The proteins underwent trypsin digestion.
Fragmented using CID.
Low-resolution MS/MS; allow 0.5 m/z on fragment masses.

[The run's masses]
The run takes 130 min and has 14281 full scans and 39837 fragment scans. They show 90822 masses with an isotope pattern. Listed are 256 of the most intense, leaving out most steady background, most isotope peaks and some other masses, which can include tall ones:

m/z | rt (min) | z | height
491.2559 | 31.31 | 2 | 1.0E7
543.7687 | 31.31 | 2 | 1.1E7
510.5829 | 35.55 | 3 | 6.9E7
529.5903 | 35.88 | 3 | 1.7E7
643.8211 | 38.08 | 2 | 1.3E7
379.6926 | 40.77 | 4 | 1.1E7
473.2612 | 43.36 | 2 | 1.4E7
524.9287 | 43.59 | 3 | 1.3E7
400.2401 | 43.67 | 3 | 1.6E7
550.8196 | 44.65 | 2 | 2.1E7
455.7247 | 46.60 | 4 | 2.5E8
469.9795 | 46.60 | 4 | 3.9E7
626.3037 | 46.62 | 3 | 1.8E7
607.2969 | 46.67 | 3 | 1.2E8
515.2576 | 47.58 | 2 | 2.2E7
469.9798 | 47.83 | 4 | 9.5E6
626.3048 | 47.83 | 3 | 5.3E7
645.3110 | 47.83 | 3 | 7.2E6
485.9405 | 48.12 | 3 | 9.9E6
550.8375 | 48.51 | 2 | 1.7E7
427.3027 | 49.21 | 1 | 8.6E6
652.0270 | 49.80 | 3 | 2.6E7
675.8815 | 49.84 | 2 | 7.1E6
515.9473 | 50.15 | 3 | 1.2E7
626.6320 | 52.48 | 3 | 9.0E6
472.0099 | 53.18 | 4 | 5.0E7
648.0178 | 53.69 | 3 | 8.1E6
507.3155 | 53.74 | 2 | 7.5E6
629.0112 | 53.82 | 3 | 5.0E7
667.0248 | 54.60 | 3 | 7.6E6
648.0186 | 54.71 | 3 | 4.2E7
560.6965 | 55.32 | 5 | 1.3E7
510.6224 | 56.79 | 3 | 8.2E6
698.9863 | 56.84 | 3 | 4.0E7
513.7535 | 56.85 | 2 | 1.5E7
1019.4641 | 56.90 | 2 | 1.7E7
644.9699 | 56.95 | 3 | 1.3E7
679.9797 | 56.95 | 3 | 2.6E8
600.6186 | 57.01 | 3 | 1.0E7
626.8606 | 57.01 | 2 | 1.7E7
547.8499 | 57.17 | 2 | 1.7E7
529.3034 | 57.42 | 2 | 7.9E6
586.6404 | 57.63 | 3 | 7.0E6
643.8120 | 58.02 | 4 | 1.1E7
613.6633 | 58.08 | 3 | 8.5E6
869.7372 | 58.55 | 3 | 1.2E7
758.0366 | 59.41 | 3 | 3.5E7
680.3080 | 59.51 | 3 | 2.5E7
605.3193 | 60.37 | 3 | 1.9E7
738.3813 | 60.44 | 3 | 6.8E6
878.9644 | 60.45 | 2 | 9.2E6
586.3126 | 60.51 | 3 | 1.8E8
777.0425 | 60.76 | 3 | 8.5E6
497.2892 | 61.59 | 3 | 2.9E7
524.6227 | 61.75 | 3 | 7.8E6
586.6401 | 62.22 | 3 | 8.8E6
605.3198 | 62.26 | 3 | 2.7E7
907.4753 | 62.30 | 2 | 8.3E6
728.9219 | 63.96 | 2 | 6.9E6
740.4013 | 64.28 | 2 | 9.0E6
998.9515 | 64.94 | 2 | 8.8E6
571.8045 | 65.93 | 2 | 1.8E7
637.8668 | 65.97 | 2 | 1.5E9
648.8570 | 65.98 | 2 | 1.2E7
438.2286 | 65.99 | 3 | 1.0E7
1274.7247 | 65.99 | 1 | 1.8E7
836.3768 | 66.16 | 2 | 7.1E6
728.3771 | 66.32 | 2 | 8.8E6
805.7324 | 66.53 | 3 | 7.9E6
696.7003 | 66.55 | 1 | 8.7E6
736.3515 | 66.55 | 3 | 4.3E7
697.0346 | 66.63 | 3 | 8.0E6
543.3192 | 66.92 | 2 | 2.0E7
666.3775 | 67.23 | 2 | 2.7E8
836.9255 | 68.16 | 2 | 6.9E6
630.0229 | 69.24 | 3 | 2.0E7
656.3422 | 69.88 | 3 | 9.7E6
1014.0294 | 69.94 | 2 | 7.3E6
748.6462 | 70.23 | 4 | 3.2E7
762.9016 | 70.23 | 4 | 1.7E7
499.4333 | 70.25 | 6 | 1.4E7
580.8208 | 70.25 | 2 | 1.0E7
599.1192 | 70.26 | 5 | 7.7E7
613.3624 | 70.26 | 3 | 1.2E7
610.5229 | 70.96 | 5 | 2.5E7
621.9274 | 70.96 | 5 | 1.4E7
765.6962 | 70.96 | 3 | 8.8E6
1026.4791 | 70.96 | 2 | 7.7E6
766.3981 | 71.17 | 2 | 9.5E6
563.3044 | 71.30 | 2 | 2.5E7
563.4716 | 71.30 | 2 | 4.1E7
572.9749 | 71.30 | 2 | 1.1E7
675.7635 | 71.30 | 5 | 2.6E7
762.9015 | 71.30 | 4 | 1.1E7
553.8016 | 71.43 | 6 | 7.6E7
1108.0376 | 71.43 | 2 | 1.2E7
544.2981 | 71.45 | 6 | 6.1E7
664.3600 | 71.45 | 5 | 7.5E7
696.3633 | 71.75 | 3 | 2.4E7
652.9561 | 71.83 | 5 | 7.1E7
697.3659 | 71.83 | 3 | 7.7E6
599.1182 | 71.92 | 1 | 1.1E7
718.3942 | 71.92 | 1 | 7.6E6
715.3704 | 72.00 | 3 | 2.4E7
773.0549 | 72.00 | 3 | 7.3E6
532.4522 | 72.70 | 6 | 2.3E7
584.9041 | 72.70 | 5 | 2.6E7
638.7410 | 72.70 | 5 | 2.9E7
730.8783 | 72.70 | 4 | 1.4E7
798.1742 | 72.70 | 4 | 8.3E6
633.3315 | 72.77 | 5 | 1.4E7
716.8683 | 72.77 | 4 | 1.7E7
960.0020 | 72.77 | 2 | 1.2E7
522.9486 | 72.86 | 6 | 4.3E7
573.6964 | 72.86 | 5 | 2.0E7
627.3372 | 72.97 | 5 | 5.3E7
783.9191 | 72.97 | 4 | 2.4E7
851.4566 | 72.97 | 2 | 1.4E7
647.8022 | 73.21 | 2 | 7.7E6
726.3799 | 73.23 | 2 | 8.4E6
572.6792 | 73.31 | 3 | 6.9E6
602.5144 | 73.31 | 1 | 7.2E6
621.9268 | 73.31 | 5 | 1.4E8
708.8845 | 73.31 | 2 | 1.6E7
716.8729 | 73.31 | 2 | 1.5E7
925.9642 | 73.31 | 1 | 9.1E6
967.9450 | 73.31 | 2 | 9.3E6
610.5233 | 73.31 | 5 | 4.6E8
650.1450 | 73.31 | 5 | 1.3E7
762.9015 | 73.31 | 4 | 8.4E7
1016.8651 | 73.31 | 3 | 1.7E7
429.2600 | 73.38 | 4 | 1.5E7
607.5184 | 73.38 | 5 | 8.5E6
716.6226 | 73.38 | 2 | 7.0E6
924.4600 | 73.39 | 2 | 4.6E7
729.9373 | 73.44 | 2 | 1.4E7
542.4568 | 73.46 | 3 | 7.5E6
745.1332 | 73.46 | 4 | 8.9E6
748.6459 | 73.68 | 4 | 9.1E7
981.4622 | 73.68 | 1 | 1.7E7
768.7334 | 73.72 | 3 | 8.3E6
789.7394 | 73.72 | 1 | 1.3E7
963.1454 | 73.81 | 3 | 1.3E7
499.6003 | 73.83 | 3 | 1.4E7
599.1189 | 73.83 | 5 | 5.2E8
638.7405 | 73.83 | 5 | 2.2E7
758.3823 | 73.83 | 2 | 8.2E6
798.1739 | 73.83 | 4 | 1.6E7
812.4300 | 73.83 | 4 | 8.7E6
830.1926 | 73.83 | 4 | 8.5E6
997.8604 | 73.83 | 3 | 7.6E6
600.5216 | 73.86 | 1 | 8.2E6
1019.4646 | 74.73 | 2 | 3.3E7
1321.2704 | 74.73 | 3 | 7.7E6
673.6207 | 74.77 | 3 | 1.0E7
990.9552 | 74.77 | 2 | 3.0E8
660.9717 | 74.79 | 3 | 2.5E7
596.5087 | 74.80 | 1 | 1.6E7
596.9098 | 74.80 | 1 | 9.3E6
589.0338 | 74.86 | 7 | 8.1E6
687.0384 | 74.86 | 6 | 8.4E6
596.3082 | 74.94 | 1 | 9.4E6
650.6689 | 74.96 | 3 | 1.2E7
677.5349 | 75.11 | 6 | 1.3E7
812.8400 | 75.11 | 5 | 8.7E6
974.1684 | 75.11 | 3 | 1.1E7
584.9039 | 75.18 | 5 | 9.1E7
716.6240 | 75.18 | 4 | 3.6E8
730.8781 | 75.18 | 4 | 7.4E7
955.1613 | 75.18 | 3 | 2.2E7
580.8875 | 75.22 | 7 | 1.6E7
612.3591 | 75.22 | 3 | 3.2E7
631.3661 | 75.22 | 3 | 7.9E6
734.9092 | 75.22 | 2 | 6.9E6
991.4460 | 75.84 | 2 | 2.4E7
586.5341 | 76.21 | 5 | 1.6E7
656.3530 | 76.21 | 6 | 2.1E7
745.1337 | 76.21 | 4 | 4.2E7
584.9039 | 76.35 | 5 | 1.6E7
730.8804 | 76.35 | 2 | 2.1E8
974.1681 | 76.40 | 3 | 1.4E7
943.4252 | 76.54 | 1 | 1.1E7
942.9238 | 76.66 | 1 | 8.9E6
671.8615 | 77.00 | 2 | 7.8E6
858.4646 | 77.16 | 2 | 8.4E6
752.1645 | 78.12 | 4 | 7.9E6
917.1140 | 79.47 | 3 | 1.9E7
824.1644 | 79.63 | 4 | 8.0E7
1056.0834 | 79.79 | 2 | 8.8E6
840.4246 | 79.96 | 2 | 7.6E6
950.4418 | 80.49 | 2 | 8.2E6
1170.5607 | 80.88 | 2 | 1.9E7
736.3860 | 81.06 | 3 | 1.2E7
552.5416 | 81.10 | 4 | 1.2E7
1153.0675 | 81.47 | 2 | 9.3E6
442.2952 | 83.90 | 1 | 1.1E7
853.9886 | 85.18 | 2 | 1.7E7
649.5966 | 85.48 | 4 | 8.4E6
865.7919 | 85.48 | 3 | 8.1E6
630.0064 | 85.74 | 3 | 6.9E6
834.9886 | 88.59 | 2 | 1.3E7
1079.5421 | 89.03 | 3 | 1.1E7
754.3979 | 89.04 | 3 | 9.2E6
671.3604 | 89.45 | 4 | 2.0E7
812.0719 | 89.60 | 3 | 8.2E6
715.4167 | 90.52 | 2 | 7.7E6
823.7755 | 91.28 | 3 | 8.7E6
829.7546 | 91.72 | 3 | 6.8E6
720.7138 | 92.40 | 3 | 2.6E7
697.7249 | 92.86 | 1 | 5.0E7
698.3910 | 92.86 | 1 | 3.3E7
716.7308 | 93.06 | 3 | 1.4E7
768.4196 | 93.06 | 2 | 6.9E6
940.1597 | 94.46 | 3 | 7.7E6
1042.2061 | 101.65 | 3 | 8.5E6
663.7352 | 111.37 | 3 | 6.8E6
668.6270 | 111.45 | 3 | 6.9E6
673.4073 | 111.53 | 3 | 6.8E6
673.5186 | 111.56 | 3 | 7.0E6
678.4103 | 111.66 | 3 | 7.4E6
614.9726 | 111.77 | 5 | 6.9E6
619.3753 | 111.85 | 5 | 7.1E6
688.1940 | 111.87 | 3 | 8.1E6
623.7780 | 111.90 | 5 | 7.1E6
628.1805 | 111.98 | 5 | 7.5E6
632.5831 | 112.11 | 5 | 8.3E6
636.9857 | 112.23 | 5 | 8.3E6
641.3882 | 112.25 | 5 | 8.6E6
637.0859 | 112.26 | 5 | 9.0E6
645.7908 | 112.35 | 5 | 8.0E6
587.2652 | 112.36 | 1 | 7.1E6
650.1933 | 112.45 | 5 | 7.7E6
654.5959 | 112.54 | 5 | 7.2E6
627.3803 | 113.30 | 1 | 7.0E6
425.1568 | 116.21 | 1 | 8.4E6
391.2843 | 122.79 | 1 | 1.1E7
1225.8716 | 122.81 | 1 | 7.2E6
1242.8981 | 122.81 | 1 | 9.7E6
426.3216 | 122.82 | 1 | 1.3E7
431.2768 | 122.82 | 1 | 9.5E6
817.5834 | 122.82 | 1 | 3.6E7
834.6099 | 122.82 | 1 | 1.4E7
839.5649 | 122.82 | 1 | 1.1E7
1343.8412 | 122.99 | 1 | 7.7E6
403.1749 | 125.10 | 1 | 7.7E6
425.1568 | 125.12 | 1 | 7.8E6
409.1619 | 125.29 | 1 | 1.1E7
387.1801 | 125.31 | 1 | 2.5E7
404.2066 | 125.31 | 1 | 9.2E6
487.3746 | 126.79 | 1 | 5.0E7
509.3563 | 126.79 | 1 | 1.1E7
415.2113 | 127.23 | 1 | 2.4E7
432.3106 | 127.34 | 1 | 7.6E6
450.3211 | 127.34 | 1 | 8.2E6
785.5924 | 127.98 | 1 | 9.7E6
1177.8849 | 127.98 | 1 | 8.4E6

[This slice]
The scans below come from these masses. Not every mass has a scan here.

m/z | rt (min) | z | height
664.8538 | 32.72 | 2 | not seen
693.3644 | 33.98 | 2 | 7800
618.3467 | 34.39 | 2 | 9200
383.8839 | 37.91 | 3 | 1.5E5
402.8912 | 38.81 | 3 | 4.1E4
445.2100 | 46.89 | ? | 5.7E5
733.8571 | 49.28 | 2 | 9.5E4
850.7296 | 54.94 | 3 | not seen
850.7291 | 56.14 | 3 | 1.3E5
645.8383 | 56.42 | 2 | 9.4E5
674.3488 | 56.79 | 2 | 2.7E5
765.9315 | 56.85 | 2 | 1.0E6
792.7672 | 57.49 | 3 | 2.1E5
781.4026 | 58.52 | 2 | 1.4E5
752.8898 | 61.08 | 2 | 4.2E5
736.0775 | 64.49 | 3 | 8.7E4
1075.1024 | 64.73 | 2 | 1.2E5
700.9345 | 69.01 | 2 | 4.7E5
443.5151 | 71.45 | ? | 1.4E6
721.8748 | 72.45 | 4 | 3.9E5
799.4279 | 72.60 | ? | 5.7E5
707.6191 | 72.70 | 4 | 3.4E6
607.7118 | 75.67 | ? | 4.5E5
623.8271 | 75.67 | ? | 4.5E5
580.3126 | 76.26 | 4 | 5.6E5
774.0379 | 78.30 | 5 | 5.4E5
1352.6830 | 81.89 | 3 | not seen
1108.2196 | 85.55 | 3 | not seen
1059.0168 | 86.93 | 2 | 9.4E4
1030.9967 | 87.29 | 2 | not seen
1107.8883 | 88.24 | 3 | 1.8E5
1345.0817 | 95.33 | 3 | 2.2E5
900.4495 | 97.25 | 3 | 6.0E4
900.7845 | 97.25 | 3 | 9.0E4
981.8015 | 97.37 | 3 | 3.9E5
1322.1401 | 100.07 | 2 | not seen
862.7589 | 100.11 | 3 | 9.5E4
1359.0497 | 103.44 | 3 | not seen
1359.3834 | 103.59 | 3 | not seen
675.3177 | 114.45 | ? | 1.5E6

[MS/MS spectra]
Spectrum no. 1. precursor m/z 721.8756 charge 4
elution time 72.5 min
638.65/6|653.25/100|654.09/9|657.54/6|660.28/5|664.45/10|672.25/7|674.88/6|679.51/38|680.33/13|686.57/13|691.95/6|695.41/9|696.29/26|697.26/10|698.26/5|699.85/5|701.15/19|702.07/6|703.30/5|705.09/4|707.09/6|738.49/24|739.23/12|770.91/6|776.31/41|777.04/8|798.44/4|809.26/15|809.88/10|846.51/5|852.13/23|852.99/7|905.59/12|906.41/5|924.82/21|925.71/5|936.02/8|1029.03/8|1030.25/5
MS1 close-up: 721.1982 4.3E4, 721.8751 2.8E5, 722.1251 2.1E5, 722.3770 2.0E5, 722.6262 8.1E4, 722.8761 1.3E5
Candidate sequences:
1. LGC(cam)EVLGVSVDSQFTH(cam)LAWINTPRK	0.30
Explained peaks: {"672.25": "b6", "686.57": "y17+++", "770.91": "y12++", "776.31": "y20+++", "809.26": "y21+++", "905.59": "y23+++", "924.82": "y24+++", "936.02": "y15++", "1029.03": "y17++"}

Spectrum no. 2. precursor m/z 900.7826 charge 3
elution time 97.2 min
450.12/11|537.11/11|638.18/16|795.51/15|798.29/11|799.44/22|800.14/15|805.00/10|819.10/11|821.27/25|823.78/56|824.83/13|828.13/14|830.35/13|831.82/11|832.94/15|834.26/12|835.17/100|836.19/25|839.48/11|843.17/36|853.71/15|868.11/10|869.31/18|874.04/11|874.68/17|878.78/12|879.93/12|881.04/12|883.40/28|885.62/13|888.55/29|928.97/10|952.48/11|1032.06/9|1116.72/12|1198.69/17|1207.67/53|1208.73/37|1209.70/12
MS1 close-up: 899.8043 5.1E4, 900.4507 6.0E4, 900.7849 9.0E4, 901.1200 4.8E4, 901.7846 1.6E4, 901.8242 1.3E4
Candidate sequences:
1. SVVPGGGAVEAALSIYLENYATSMGSR at M+1	0.35
2. SVVPGGGAVEAALSIYLEN(deam)YATSMGSR	0.15
Explained peaks (first sequence): {"450.12": "y4", "537.11": "y5", "638.18": "y6", "888.55": "y16++", "1116.72": "b23-H2O++", "1207.67": "y24++"}

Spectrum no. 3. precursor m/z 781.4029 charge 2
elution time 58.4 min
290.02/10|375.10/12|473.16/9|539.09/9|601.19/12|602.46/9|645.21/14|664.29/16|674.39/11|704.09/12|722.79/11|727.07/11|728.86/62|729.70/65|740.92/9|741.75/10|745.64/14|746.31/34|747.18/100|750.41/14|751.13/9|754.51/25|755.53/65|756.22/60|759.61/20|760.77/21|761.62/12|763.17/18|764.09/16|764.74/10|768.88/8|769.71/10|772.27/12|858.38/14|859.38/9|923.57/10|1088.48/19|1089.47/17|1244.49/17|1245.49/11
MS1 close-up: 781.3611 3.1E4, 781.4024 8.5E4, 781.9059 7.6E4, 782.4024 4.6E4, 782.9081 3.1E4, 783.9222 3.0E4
Candidate sequences:
1. (cam)-LFGVDDGSLQQVAR	0.40
Explained peaks: {"290.02": "a2", "375.10": "b3", "473.16": "y4", "601.19": "y5", "704.09": "b6", "772.27": "precursor-H2O++", "858.38": "y8", "859.38": "y8 isotope", "1088.48": "y10", "1089.47": "b10", "1244.49": "y12", "1245.49": "y12 isotope"}

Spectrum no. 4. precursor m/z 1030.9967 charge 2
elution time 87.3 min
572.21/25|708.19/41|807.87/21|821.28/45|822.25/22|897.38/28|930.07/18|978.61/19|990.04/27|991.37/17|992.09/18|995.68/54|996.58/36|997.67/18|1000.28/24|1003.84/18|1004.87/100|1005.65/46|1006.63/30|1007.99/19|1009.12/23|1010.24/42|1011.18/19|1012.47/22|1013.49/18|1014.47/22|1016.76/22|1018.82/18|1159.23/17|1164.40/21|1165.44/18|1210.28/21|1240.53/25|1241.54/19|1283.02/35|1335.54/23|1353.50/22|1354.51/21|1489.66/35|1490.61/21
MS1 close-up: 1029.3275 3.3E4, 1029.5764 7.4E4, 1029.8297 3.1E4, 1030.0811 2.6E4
Candidate sequences:
1. TIDIEPDIETLLSQQSGN(deam)S	0.25
2. TIDIEPDIETLLSQ(deam)QSGNS	0.20
3. TIDIEPDIETLLSQQ(deam)SGNS	0.15
Explained peaks (first sequence): {"572.21": "b5", "708.19": "y7", "821.28": "y8", "822.25": "y8 isotope", "897.38": "b8", "1164.40": "y11", "1165.44": "y11 isotope", "1240.53": "b11", "1241.54": "b11 isotope", "1335.54": "b12-H2O", "1353.50": "b12", "1354.51": "b12 isotope", "1489.66": "y14", "1490.61": "y14 isotope"}

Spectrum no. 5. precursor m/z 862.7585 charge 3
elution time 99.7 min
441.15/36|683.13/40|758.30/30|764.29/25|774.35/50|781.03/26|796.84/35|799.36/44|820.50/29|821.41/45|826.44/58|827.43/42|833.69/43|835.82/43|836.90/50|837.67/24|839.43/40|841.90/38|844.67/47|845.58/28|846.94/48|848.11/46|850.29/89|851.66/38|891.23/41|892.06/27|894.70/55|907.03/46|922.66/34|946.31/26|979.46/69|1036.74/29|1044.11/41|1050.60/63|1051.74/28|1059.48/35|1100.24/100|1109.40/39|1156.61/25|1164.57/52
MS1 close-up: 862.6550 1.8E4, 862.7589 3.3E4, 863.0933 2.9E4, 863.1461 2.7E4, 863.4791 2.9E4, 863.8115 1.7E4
Candidate sequences:
1. ASDSPIDLFYGDFVGDISEAVIQK	0.90
Explained peaks: {"764.29": "b14++", "774.35": "y7", "799.36": "b8", "821.41": "y15++", "850.29": "b16++", "894.70": "y16++", "907.03": "b17++", "946.31": "b9", "1050.60": "b20++", "1059.48": "y10", "1100.24": "b21++", "1109.40": "b10", "1156.61": "b22++"}

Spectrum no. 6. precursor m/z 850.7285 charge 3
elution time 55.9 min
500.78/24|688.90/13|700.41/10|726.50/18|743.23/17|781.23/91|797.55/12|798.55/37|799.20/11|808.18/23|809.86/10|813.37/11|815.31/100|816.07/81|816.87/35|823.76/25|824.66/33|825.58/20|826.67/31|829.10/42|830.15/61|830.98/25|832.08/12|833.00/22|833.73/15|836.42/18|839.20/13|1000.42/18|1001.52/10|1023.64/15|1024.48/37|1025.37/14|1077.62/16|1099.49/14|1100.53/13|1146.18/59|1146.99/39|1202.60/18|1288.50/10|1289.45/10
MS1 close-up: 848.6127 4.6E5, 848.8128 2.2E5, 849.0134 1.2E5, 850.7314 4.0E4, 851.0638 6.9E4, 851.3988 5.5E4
Candidate sequences:
1. (cam)-RVSETLQEVYSSDWDGHEDLK	0.35
Explained peaks: {"726.50": "y12++", "743.23": "b6", "813.37": "y7", "1000.42": "b8", "1001.52": "b8 isotope", "1099.49": "b9", "1146.18": "b19++", "1202.60": "b20++", "1288.50": "y11"}

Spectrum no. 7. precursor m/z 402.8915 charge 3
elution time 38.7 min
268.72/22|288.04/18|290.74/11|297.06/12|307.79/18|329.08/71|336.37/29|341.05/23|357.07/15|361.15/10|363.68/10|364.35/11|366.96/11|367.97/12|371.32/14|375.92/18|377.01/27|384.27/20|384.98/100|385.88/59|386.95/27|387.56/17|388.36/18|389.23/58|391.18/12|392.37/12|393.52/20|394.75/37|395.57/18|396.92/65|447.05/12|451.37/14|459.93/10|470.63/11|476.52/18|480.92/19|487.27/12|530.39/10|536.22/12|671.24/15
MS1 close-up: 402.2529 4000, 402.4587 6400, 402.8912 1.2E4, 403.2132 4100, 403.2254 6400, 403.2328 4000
Candidate sequences: no peptide assigned

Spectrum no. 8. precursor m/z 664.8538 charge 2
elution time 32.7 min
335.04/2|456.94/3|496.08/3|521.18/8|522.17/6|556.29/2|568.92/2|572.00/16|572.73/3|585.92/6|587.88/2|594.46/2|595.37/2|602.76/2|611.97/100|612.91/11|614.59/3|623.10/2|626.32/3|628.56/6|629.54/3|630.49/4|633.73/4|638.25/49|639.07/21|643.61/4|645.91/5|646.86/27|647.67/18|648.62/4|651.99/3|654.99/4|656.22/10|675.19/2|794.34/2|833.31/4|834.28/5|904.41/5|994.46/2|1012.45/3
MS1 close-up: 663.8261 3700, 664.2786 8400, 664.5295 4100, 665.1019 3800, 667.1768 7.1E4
Candidate sequences:
1. SVTHANALTVMGK	0.99
Explained peaks: {"335.04": "y3", "496.08": "b5", "521.18": "y10++", "572.00": "y11++", "794.34": "b8", "833.31": "y8", "904.41": "y9", "994.46": "b10"}

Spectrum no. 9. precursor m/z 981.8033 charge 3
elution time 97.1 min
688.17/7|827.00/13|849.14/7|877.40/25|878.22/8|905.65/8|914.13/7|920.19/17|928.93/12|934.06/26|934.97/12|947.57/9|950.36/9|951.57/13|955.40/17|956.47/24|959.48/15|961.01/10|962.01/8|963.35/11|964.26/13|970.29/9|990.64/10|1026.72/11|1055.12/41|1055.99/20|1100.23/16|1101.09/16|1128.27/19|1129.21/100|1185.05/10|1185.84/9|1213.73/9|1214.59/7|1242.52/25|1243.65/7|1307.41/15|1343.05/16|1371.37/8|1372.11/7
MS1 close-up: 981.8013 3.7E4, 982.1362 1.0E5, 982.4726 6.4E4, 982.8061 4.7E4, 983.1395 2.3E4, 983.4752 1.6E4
Candidate sequences:
1. SDEENLFEIITADEVH(cam)YYLQAATSK	0.25
2. SDEENLFEIITAD(cam)EVHYYLQAATSK	0.10
3. SDEENLFEIITADE(cam)VHYYLQAATSK	0.05
Explained peaks (first sequence): {"688.17": "b6", "827.00": "y14++", "877.40": "y15++", "934.06": "y16++", "950.36": "b16++", "964.26": "b8", "990.64": "y17++", "1055.12": "y18++", "1185.05": "y20++", "1242.52": "y21++", "1371.37": "y23++"}

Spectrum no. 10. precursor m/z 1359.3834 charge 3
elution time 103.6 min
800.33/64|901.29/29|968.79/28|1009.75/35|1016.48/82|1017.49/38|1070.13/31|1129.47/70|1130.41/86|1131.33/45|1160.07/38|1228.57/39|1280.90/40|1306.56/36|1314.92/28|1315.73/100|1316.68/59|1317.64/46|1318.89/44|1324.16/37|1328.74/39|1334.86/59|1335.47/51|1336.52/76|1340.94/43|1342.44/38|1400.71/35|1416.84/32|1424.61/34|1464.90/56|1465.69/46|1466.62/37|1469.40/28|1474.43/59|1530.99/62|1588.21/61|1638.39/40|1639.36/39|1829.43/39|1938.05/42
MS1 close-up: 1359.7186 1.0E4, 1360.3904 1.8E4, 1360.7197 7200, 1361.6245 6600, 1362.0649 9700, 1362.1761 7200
Candidate sequences:
1. LNAFGNAFLNRFVC(cam)AQLPNAVLESISVIDTPGILSGEK at M+1	0.50
2. LN(deam)AFGNAFLNRFVC(cam)AQLPNAVLESISVIDTPGILSGEK	0.05
3. LNAFGN(deam)AFLNRFVC(cam)AQLPNAVLESISVIDTPGILSGEK	0.05
4. LNAFGNAFLNR(cit)FVC(cam)AQLPNAVLESISVIDTPGILSGEK	0.05
Explained peaks (first sequence): {"800.33": "y8", "901.29": "y9", "968.79": "b17++", "1016.48": "y10", "1017.49": "y10 isotope", "1070.13": "y21++", "1129.47": "y11", "1160.07": "b21++", "1228.57": "y12", "1280.90": "b23++", "1306.56": "y25++", "1314.92": "b24-H2O++", "1315.73": "y13", "1316.68": "y13 isotope", "1324.16": "b24++", "1424.61": "b26++", "1464.90": "b13 or b27-H2O++", "1588.21": "b29++", "1638.39": "b30++"}

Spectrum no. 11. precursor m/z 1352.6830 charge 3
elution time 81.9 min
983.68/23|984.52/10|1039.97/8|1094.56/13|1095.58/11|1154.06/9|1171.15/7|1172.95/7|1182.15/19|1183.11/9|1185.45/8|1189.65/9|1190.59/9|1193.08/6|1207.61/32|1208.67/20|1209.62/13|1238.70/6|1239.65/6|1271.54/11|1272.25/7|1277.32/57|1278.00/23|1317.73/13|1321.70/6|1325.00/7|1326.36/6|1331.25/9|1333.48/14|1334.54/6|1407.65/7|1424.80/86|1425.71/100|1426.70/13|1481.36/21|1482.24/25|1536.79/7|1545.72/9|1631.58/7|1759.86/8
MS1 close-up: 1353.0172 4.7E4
Candidate sequences:
1. IIPTLEEGLQLPSPTATSQ(deam)LPLKSDAVEC(cam)LN(deam)YQHYK	0.20
2. IIPTLEEGLQLPSPTATSQ(deam)LPLKSDAVEC(cam)LNYQ(deam)HYK	0.10
3. IIPTLEEGLQ(deam)LPSPTATSQLPLKSDAVEC(cam)LN(deam)YQHYK	0.10
4. IIPTLEEGLQLPSPTATSQLPLKSDAVEC(cam)LN(deam)YQ(deam)HYK	0.10
Explained peaks (first sequence): {"983.68": "y16++", "1039.97": "y17++", "1094.56": "b10 or b21++", "1189.65": "b11-H2O or y20-H2O++", "1207.61": "b11", "1208.67": "b11 isotope", "1277.32": "y34+++", "1333.48": "y23++", "1407.65": "y11-H2O", "1424.80": "y25++", "1425.71": "y11", "1426.70": "y11 isotope", "1545.72": "y27++ or b29++", "1759.86": "y31++"}

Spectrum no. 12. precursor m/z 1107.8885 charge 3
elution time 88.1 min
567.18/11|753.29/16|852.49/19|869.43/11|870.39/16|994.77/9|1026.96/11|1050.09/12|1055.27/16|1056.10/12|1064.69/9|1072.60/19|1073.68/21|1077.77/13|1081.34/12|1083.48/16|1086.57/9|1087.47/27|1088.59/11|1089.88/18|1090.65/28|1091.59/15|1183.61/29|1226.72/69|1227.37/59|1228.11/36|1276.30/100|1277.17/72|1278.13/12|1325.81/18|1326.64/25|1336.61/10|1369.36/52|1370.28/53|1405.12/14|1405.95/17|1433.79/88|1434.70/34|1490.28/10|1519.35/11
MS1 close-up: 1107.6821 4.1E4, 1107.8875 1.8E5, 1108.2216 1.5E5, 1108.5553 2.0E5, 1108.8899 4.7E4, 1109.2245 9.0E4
Candidate sequences:
1. TGQGLGASVVSWNDVIVAC(cam)APWQHWNVLEK	0.90
Explained peaks: {"567.18": "b7-H2O", "753.29": "b9-H2O", "852.49": "b10-H2O", "870.39": "b10", "1055.27": "y28+++", "1089.88": "y18++", "1226.72": "y20++", "1276.30": "y21++", "1325.81": "y22++", "1336.61": "y10", "1369.36": "y23++", "1405.12": "y24++"}

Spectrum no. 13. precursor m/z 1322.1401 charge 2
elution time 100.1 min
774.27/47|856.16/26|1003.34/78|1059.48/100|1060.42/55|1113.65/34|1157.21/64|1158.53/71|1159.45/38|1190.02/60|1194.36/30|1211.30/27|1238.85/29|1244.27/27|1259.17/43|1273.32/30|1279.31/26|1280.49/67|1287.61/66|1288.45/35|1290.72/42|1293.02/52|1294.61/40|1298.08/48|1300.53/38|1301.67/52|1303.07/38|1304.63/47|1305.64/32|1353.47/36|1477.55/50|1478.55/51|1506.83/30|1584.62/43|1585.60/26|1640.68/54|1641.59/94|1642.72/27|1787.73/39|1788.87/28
Candidate sequences:
1. (cam)-ASDSPIDLFYGDFVGDISEAVIQK	0.25
2. ASD(cam)SPIDLFYGDFVGDISEAVIQK	0.05
Explained peaks (first sequence): {"774.27": "y7", "856.16": "b8", "1003.34": "b9", "1059.48": "y10", "1060.42": "y10 isotope", "1113.65": "y20++", "1157.21": "y21++", "1158.53": "y11", "1159.45": "y11 isotope", "1477.55": "y14", "1478.55": "y14 isotope", "1584.62": "b14", "1585.60": "b14 isotope", "1640.68": "y15", "1641.59": "b15", "1642.72": "b15 isotope", "1787.73": "y16", "1788.87": "y16 isotope"}

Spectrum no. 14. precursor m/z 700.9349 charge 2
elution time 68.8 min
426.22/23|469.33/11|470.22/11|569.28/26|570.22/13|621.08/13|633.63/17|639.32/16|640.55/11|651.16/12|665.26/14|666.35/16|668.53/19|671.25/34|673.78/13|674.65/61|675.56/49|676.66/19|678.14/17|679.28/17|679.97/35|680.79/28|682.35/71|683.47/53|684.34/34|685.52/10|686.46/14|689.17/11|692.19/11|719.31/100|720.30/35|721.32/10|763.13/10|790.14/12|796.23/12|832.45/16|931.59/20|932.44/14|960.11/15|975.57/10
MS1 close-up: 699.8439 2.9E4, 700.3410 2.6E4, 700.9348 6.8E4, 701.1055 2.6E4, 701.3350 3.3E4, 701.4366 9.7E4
Candidate sequences:
1. (cam)-VSLLVLPPVPGPR	0.25
Explained peaks: {"426.22": "y4", "470.22": "b4", "569.28": "b5", "682.35": "b6", "719.31": "y7", "720.30": "y7 isotope", "832.45": "y8", "931.59": "y9", "932.44": "y9 isotope", "975.57": "b9"}

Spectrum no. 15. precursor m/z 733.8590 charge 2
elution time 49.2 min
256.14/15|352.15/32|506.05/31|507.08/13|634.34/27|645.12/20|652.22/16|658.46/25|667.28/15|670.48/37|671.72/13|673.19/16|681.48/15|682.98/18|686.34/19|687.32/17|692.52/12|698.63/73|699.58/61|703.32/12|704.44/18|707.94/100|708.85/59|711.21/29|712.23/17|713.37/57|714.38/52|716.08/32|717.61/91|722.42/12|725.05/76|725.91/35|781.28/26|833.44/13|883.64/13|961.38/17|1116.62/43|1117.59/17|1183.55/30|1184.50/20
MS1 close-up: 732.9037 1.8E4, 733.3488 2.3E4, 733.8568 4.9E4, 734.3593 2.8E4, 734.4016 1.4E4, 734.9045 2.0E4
Candidate sequences:
1. (cam)-ILTSDVFQGC(cam)NR	0.40
Explained peaks: {"256.14": "a2", "506.05": "y4", "507.08": "y4 isotope", "634.34": "y5", "686.34": "b6", "725.05": "precursor-H2O++", "781.28": "y6", "833.44": "b7", "961.38": "b8", "1183.55": "y10", "1184.50": "y10 isotope"}

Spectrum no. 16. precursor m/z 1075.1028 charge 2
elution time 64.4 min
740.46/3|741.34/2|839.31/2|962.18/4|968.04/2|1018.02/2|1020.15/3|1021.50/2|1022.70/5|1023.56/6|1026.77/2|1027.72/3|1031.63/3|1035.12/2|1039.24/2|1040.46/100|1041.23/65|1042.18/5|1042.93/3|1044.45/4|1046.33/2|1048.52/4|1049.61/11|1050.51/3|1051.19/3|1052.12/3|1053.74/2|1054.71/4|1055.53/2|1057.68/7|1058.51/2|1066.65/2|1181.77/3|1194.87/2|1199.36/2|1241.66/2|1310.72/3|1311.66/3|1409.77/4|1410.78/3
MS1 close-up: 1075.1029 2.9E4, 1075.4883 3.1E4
Candidate sequences:
1. LLAALLEDEGGNGRPLLQAAK	0.60
Explained peaks: {"740.46": "y7", "839.31": "b8", "962.18": "y19++", "1049.61": "y10-H2O", "1050.51": "y10-H2O isotope", "1181.77": "y12", "1310.72": "y13", "1311.66": "y13 isotope", "1409.77": "b14", "1410.78": "b14 isotope"}

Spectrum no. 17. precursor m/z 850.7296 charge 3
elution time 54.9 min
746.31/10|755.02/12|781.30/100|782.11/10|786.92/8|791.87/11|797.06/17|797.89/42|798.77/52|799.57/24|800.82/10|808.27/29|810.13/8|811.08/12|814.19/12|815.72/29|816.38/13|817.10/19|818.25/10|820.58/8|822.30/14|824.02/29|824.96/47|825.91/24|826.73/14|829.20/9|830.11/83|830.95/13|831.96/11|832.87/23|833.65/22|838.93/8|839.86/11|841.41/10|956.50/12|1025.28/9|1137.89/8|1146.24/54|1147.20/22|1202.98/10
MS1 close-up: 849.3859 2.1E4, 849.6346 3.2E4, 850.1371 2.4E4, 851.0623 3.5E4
Candidate sequences: none found

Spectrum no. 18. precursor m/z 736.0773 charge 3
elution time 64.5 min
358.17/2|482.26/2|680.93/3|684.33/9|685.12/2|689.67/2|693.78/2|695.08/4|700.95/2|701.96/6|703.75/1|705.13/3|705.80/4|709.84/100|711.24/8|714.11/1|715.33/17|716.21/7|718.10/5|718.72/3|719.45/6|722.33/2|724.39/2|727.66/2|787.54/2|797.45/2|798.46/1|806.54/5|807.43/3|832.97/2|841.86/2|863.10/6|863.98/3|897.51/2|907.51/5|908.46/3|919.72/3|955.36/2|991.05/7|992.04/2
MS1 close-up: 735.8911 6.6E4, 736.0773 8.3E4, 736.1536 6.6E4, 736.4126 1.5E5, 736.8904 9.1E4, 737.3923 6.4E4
Candidate sequences: unidentified

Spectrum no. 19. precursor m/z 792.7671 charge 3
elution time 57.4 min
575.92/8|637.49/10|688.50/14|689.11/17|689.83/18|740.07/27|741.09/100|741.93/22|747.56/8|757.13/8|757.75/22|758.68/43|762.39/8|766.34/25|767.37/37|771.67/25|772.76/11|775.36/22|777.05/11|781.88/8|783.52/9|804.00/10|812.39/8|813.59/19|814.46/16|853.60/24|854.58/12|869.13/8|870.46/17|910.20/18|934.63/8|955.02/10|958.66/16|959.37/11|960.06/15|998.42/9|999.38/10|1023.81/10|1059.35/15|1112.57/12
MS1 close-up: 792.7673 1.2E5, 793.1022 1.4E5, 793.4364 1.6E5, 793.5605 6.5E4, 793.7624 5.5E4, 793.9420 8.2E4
Candidate sequences:
1. (cam)-RIVITGDADIDHDQVLVQAIK	0.65
Explained peaks: {"575.92": "y10++", "689.83": "y12++", "740.07": "b13++", "747.56": "y13++", "804.00": "b14++", "812.39": "b7", "853.60": "b15++", "869.13": "y16++", "910.20": "b16++", "959.37": "b17++", "998.42": "b9", "1023.81": "b18++", "1059.35": "b19++"}

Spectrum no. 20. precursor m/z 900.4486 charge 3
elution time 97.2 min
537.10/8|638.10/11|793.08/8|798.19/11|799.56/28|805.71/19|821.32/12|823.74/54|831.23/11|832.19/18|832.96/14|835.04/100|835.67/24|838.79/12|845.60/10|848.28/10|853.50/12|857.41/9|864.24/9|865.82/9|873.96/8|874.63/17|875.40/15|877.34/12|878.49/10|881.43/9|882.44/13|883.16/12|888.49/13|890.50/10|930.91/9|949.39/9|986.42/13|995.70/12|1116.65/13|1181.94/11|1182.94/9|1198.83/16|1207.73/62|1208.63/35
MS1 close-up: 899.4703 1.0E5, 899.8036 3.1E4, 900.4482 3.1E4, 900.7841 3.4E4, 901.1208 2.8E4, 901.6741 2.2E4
Candidate sequences:
1. SVVPGGGAVEAALSIYLENYATSMGSR	0.90
Explained peaks: {"537.10": "y5", "793.08": "b17++", "853.50": "b10", "857.41": "b18++", "888.49": "y16++", "986.42": "y9", "1116.65": "b23-H2O++", "1207.73": "y24++"}

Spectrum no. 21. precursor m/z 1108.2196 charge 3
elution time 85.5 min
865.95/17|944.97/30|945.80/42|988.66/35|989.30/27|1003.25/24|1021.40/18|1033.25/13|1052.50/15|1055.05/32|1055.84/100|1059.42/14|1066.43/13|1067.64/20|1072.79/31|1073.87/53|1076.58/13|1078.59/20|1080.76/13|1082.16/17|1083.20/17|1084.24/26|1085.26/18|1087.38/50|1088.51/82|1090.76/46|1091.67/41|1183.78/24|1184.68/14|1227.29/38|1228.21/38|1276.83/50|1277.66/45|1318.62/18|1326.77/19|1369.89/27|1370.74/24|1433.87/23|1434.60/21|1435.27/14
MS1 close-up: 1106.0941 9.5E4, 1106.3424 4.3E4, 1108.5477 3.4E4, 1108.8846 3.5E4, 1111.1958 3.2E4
Candidate sequences:
1. TGQGLGASVVSWN(deam)DVIVAC(cam)APWQHWNVLEK	0.25
2. TGQGLGASVVSWNDVIVAC(cam)APWQHWN(deam)VLEK	0.20
3. TGQGLGASVVSWNDVIVAC(cam)APWQ(deam)HWNVLEK	0.10
Explained peaks (first sequence): {"1033.25": "y17++", "1055.84": "y28+++", "1090.76": "y18++", "1183.78": "y19++", "1227.29": "y20++", "1276.83": "y21++", "1318.62": "y10-H2O", "1369.89": "y23++", "1433.87": "y25++"}

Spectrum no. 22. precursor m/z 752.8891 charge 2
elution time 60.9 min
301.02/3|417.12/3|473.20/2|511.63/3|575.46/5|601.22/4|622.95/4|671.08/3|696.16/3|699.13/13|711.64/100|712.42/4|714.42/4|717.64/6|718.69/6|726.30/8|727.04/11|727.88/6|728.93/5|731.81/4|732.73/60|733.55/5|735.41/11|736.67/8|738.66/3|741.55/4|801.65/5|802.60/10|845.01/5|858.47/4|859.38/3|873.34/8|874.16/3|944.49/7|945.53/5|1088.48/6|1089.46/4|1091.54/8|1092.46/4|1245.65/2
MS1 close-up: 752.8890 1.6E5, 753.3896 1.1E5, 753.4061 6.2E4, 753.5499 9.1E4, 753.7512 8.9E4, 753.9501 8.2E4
Candidate sequences:
1. LFGVDDGSLQQVAR	0.90
Explained peaks: {"417.12": "b4", "473.20": "y4", "601.22": "y5", "622.95": "y12++", "714.42": "y6", "858.47": "y8", "859.38": "y8 isotope", "1088.48": "y10", "1089.46": "y10 isotope"}

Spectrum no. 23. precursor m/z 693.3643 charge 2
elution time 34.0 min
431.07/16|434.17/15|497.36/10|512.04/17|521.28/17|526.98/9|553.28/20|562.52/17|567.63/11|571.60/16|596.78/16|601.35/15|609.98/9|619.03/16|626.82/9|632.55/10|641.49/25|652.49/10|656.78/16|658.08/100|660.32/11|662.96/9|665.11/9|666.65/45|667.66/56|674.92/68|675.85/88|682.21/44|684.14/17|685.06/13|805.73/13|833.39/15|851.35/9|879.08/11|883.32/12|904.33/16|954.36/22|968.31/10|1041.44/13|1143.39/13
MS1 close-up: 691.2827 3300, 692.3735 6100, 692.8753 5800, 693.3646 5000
Against scan 8, the neutral mass is about 57.02 Da heavier. The peaks in common include that scan's y9 and y10++. Moved by the same mass: that scan's b5 to 553.28, b8 to 851.35.
Candidate sequences:
1. (cam)-SVTHANALTVMGK	0.65
Explained peaks: {"434.17": "y4", "521.28": "y10++", "553.28": "b5", "684.14": "precursor-H2O++", "833.39": "y8 or b8-H2O", "851.35": "b8", "904.33": "y9", "1041.44": "y10"}

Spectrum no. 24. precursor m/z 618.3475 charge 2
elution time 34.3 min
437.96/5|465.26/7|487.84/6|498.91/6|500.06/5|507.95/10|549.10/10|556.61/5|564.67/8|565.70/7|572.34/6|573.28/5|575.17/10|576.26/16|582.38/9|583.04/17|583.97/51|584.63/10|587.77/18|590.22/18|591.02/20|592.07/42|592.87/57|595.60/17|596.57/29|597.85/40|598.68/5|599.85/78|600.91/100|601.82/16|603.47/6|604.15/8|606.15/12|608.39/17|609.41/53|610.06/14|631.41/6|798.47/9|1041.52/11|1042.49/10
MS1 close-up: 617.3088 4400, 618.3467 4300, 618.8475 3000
Candidate sequences:
1. H(cam)GSVSIVVGAPR	0.15
2. (cam)-HGSVSIVVGAPR	0.15
Explained peaks (first sequence): {"609.41": "precursor-H2O++", "798.47": "y8", "1041.52": "y11"}

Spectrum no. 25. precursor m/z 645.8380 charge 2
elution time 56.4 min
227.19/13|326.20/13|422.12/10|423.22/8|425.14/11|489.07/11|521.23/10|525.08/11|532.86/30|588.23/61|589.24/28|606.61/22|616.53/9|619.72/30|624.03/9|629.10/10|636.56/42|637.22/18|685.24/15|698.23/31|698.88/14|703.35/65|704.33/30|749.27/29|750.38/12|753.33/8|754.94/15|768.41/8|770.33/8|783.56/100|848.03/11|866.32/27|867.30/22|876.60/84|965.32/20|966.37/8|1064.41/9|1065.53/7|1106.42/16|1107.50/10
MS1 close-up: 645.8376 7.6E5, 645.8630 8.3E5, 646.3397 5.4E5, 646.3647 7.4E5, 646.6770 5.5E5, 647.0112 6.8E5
Candidate sequences:
1. LAGDNALDVFQK	0.99
Explained peaks: {"422.12": "y3", "521.23": "y4", "525.08": "b6-NH3 or y9++", "636.56": "precursor-H2O++", "749.27": "y6", "750.38": "y6 isotope", "753.33": "b8-NH3", "770.33": "b8", "1106.42": "y10", "1107.50": "y10 isotope"}

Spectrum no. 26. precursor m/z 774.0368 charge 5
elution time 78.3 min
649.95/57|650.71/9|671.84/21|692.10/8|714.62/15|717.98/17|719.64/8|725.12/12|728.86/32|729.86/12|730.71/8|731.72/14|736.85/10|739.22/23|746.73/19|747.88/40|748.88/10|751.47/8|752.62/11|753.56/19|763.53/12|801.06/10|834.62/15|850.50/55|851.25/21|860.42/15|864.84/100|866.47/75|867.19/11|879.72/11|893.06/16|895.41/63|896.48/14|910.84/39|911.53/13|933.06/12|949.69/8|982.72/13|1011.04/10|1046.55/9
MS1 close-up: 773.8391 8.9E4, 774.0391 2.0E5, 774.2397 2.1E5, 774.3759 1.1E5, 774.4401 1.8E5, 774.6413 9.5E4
Candidate sequences: unknown

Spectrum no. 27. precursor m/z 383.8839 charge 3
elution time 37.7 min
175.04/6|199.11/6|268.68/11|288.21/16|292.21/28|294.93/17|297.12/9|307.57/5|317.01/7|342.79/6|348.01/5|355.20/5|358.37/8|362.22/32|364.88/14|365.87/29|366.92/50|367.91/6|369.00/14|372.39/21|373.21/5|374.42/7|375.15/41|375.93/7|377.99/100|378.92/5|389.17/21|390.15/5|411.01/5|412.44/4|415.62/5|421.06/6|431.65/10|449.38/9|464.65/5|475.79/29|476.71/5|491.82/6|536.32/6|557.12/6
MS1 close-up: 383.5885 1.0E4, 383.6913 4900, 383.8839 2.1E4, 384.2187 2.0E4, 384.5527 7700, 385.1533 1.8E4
Candidate sequences:
1. IRTDAGFTLR	0.99
Explained peaks: {"175.04": "y1", "268.68": "y4++", "288.21": "y2", "297.12": "y5++", "377.99": "precursor-H2O+++", "389.17": "y3", "431.65": "b8++ or y8-H2O++", "536.32": "y4", "557.12": "b5"}

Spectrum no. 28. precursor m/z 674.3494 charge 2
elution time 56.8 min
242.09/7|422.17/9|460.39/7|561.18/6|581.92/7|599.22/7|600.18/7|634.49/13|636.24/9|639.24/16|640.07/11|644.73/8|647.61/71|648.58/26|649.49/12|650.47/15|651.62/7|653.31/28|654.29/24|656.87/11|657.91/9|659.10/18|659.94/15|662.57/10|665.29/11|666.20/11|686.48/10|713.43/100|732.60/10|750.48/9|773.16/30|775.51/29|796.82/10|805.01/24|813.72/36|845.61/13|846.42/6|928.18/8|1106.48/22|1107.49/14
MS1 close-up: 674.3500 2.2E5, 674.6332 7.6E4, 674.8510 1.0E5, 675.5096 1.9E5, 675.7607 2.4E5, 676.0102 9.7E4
Candidate sequences:
1. (cam)-LAGDNALDVFQK	0.35
Explained peaks: {"242.09": "b2", "422.17": "y3", "599.22": "b6", "636.24": "y5", "665.29": "precursor-H2O++", "1106.48": "y10", "1107.49": "y10 isotope"}

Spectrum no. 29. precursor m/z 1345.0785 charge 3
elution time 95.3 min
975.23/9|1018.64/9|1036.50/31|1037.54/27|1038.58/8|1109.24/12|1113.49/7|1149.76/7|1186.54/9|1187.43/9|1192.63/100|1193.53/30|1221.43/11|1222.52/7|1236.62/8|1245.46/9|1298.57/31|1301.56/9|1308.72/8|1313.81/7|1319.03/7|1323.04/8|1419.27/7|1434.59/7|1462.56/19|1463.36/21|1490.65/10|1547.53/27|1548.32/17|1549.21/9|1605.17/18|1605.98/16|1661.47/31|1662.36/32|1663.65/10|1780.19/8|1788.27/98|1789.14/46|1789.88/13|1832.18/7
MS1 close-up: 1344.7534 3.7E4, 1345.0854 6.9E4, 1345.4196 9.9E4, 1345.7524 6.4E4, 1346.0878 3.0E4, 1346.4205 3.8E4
Candidate sequences:
1. LGSLSPGVLDGLSQLQELYLQNNDLKSLPPGLLLPTTK at M+1	0.30
2. LGSLSPGVLDGLSQLQELYLQNN(deam)DLKSLPPGLLLPTTK	0.20
3. LGSLSPGVLDGLSQLQELYLQN(deam)NDLKSLPPGLLLPTTK	0.20
4. LGSLSPGVLDGLSQLQELYLQ(deam)NNDLKSLPPGLLLPTTK	0.10
Explained peaks (first sequence): {"975.23": "y18++ or y26+++", "1018.64": "y10-H2O", "1036.50": "y10", "1113.49": "y20++", "1149.76": "y11", "1192.63": "y33+++", "1236.62": "y12", "1298.57": "y23++", "1419.27": "y25++", "1462.56": "y26++", "1547.53": "y28++ or b29++", "1605.17": "y29++", "1661.47": "y30++", "1788.27": "y33++", "1789.88": "b18-H2O"}

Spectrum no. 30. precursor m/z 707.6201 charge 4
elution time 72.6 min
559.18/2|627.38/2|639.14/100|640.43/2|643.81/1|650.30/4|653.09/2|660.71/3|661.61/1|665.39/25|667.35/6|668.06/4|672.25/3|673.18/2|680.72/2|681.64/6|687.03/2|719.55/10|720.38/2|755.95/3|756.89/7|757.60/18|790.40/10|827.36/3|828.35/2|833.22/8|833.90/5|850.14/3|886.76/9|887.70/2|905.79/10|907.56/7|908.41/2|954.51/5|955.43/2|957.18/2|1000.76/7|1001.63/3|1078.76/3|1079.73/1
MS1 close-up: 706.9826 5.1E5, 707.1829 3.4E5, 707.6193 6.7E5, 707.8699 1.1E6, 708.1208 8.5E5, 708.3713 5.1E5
Candidate sequences:
1. LGC(cam)EVLGVSVDSQFTHLAWINTPRK	0.90
Explained peaks: {"559.18": "b5", "672.25": "b6", "719.55": "y19+++", "790.40": "y21+++", "850.14": "y14++", "886.76": "y23+++", "905.79": "y24+++", "907.56": "y15++", "957.18": "y16++", "1000.76": "y17++", "1078.76": "y19++"}

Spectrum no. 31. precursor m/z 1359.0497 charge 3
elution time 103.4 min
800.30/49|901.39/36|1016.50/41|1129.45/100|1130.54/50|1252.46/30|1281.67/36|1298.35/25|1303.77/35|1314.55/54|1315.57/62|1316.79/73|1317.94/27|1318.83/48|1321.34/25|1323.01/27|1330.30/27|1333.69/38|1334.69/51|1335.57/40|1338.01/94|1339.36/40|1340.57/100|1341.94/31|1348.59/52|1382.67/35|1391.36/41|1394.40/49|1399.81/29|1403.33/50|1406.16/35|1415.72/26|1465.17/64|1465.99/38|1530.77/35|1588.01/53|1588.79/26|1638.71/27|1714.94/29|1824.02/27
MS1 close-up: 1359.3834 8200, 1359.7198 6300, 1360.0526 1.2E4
Candidate sequences:
1. LNAFGNAFLNRFVC(cam)AQLPNAVLESISVIDTPGILSGEK	0.60
Explained peaks: {"800.30": "y8", "901.39": "y9", "1016.50": "y10", "1129.45": "y11", "1130.54": "y11 isotope", "1315.57": "y13", "1321.34": "y37+++", "1348.59": "b12-NH3", "1415.72": "b26-NH3++ or b26-H2O++", "1530.77": "b28++", "1588.01": "b29++", "1638.71": "b30++"}

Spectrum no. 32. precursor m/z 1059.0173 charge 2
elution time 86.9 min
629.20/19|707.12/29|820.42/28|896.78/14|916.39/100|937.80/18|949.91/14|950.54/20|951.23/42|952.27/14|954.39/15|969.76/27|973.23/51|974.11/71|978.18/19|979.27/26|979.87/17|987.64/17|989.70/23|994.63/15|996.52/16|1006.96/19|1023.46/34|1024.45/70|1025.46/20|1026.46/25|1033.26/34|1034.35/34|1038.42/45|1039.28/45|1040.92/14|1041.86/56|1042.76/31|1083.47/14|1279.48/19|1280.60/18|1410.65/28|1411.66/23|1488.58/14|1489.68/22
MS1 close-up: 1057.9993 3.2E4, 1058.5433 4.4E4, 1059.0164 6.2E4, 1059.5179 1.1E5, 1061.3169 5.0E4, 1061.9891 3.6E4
Candidate sequences:
1. (cam)-TIDIEPDIETLLSQQSGNS	0.30
Explained peaks: {"629.20": "b5", "707.12": "y7", "820.42": "y8", "954.39": "b8", "1034.35": "y10", "1083.47": "b9", "1279.48": "b11-H2O", "1280.60": "b11-H2O isotope", "1410.65": "b12", "1411.66": "b12 isotope", "1488.58": "y14"}

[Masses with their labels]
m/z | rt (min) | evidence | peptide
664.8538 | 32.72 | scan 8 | SVTHANALTVMGK
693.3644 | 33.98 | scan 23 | (cam)-SVTHANALTVMGK (uncertain)
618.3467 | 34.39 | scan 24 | H(cam)GSVSIVVGAPR (only a guess)
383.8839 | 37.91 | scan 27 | IRTDAGFTLR
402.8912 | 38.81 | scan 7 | unlabelled
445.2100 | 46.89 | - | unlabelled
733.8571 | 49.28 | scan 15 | (cam)-ILTSDVFQGC(cam)NR (only a guess)
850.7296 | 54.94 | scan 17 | unlabelled
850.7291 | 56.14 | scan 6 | (cam)-RVSETLQEVYSSDWDGHEDLK (only a guess)
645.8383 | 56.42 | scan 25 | LAGDNALDVFQK
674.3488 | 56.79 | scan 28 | (cam)-LAGDNALDVFQK (only a guess)
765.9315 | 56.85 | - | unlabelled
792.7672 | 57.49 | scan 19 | (cam)-RIVITGDADIDHDQVLVQAIK (uncertain)
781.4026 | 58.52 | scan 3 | (cam)-LFGVDDGSLQQVAR (only a guess)
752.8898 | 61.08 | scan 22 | LFGVDDGSLQQVAR
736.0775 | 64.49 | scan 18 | unlabelled
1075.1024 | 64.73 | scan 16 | LLAALLEDEGGNGRPLLQAAK (uncertain)
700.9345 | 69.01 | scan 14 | (cam)-VSLLVLPPVPGPR (only a guess)
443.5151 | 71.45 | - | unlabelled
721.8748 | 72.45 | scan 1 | LGC(cam)EVLGVSVDSQFTH(cam)LAWINTPRK (only a guess)
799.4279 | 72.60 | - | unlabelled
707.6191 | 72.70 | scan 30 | LGC(cam)EVLGVSVDSQFTHLAWINTPRK
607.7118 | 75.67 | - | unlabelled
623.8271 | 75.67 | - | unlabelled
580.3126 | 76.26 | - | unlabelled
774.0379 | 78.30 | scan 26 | unlabelled
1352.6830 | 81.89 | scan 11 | IIPTLEEGLQLPSPTATSQ(deam)LPLKSDAVEC(cam)LN(deam)YQHYK (only a guess)
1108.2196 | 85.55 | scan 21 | TGQGLGASVVSWN(deam)DVIVAC(cam)APWQHWNVLEK (only a guess)
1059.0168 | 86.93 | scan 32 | (cam)-TIDIEPDIETLLSQQSGNS (only a guess)
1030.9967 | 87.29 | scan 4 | TIDIEPDIETLLSQQSGN(deam)S (only a guess)
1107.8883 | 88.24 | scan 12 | TGQGLGASVVSWNDVIVAC(cam)APWQHWNVLEK
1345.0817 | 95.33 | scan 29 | LGSLSPGVLDGLSQLQELYLQNNDLKSLPPGLLLPTTK at M+1 (only a guess)
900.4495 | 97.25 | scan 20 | SVVPGGGAVEAALSIYLENYATSMGSR
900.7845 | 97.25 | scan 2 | SVVPGGGAVEAALSIYLENYATSMGSR at M+1 (only a guess)
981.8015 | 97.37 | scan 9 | SDEENLFEIITADEVH(cam)YYLQAATSK (only a guess)
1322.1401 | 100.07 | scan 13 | (cam)-ASDSPIDLFYGDFVGDISEAVIQK (only a guess)
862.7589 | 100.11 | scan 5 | ASDSPIDLFYGDFVGDISEAVIQK
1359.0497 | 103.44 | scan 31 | LNAFGNAFLNRFVC(cam)AQLPNAVLESISVIDTPGILSGEK (uncertain)
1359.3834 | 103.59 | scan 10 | LNAFGNAFLNRFVC(cam)AQLPNAVLESISVIDTPGILSGEK at M+1 (uncertain)
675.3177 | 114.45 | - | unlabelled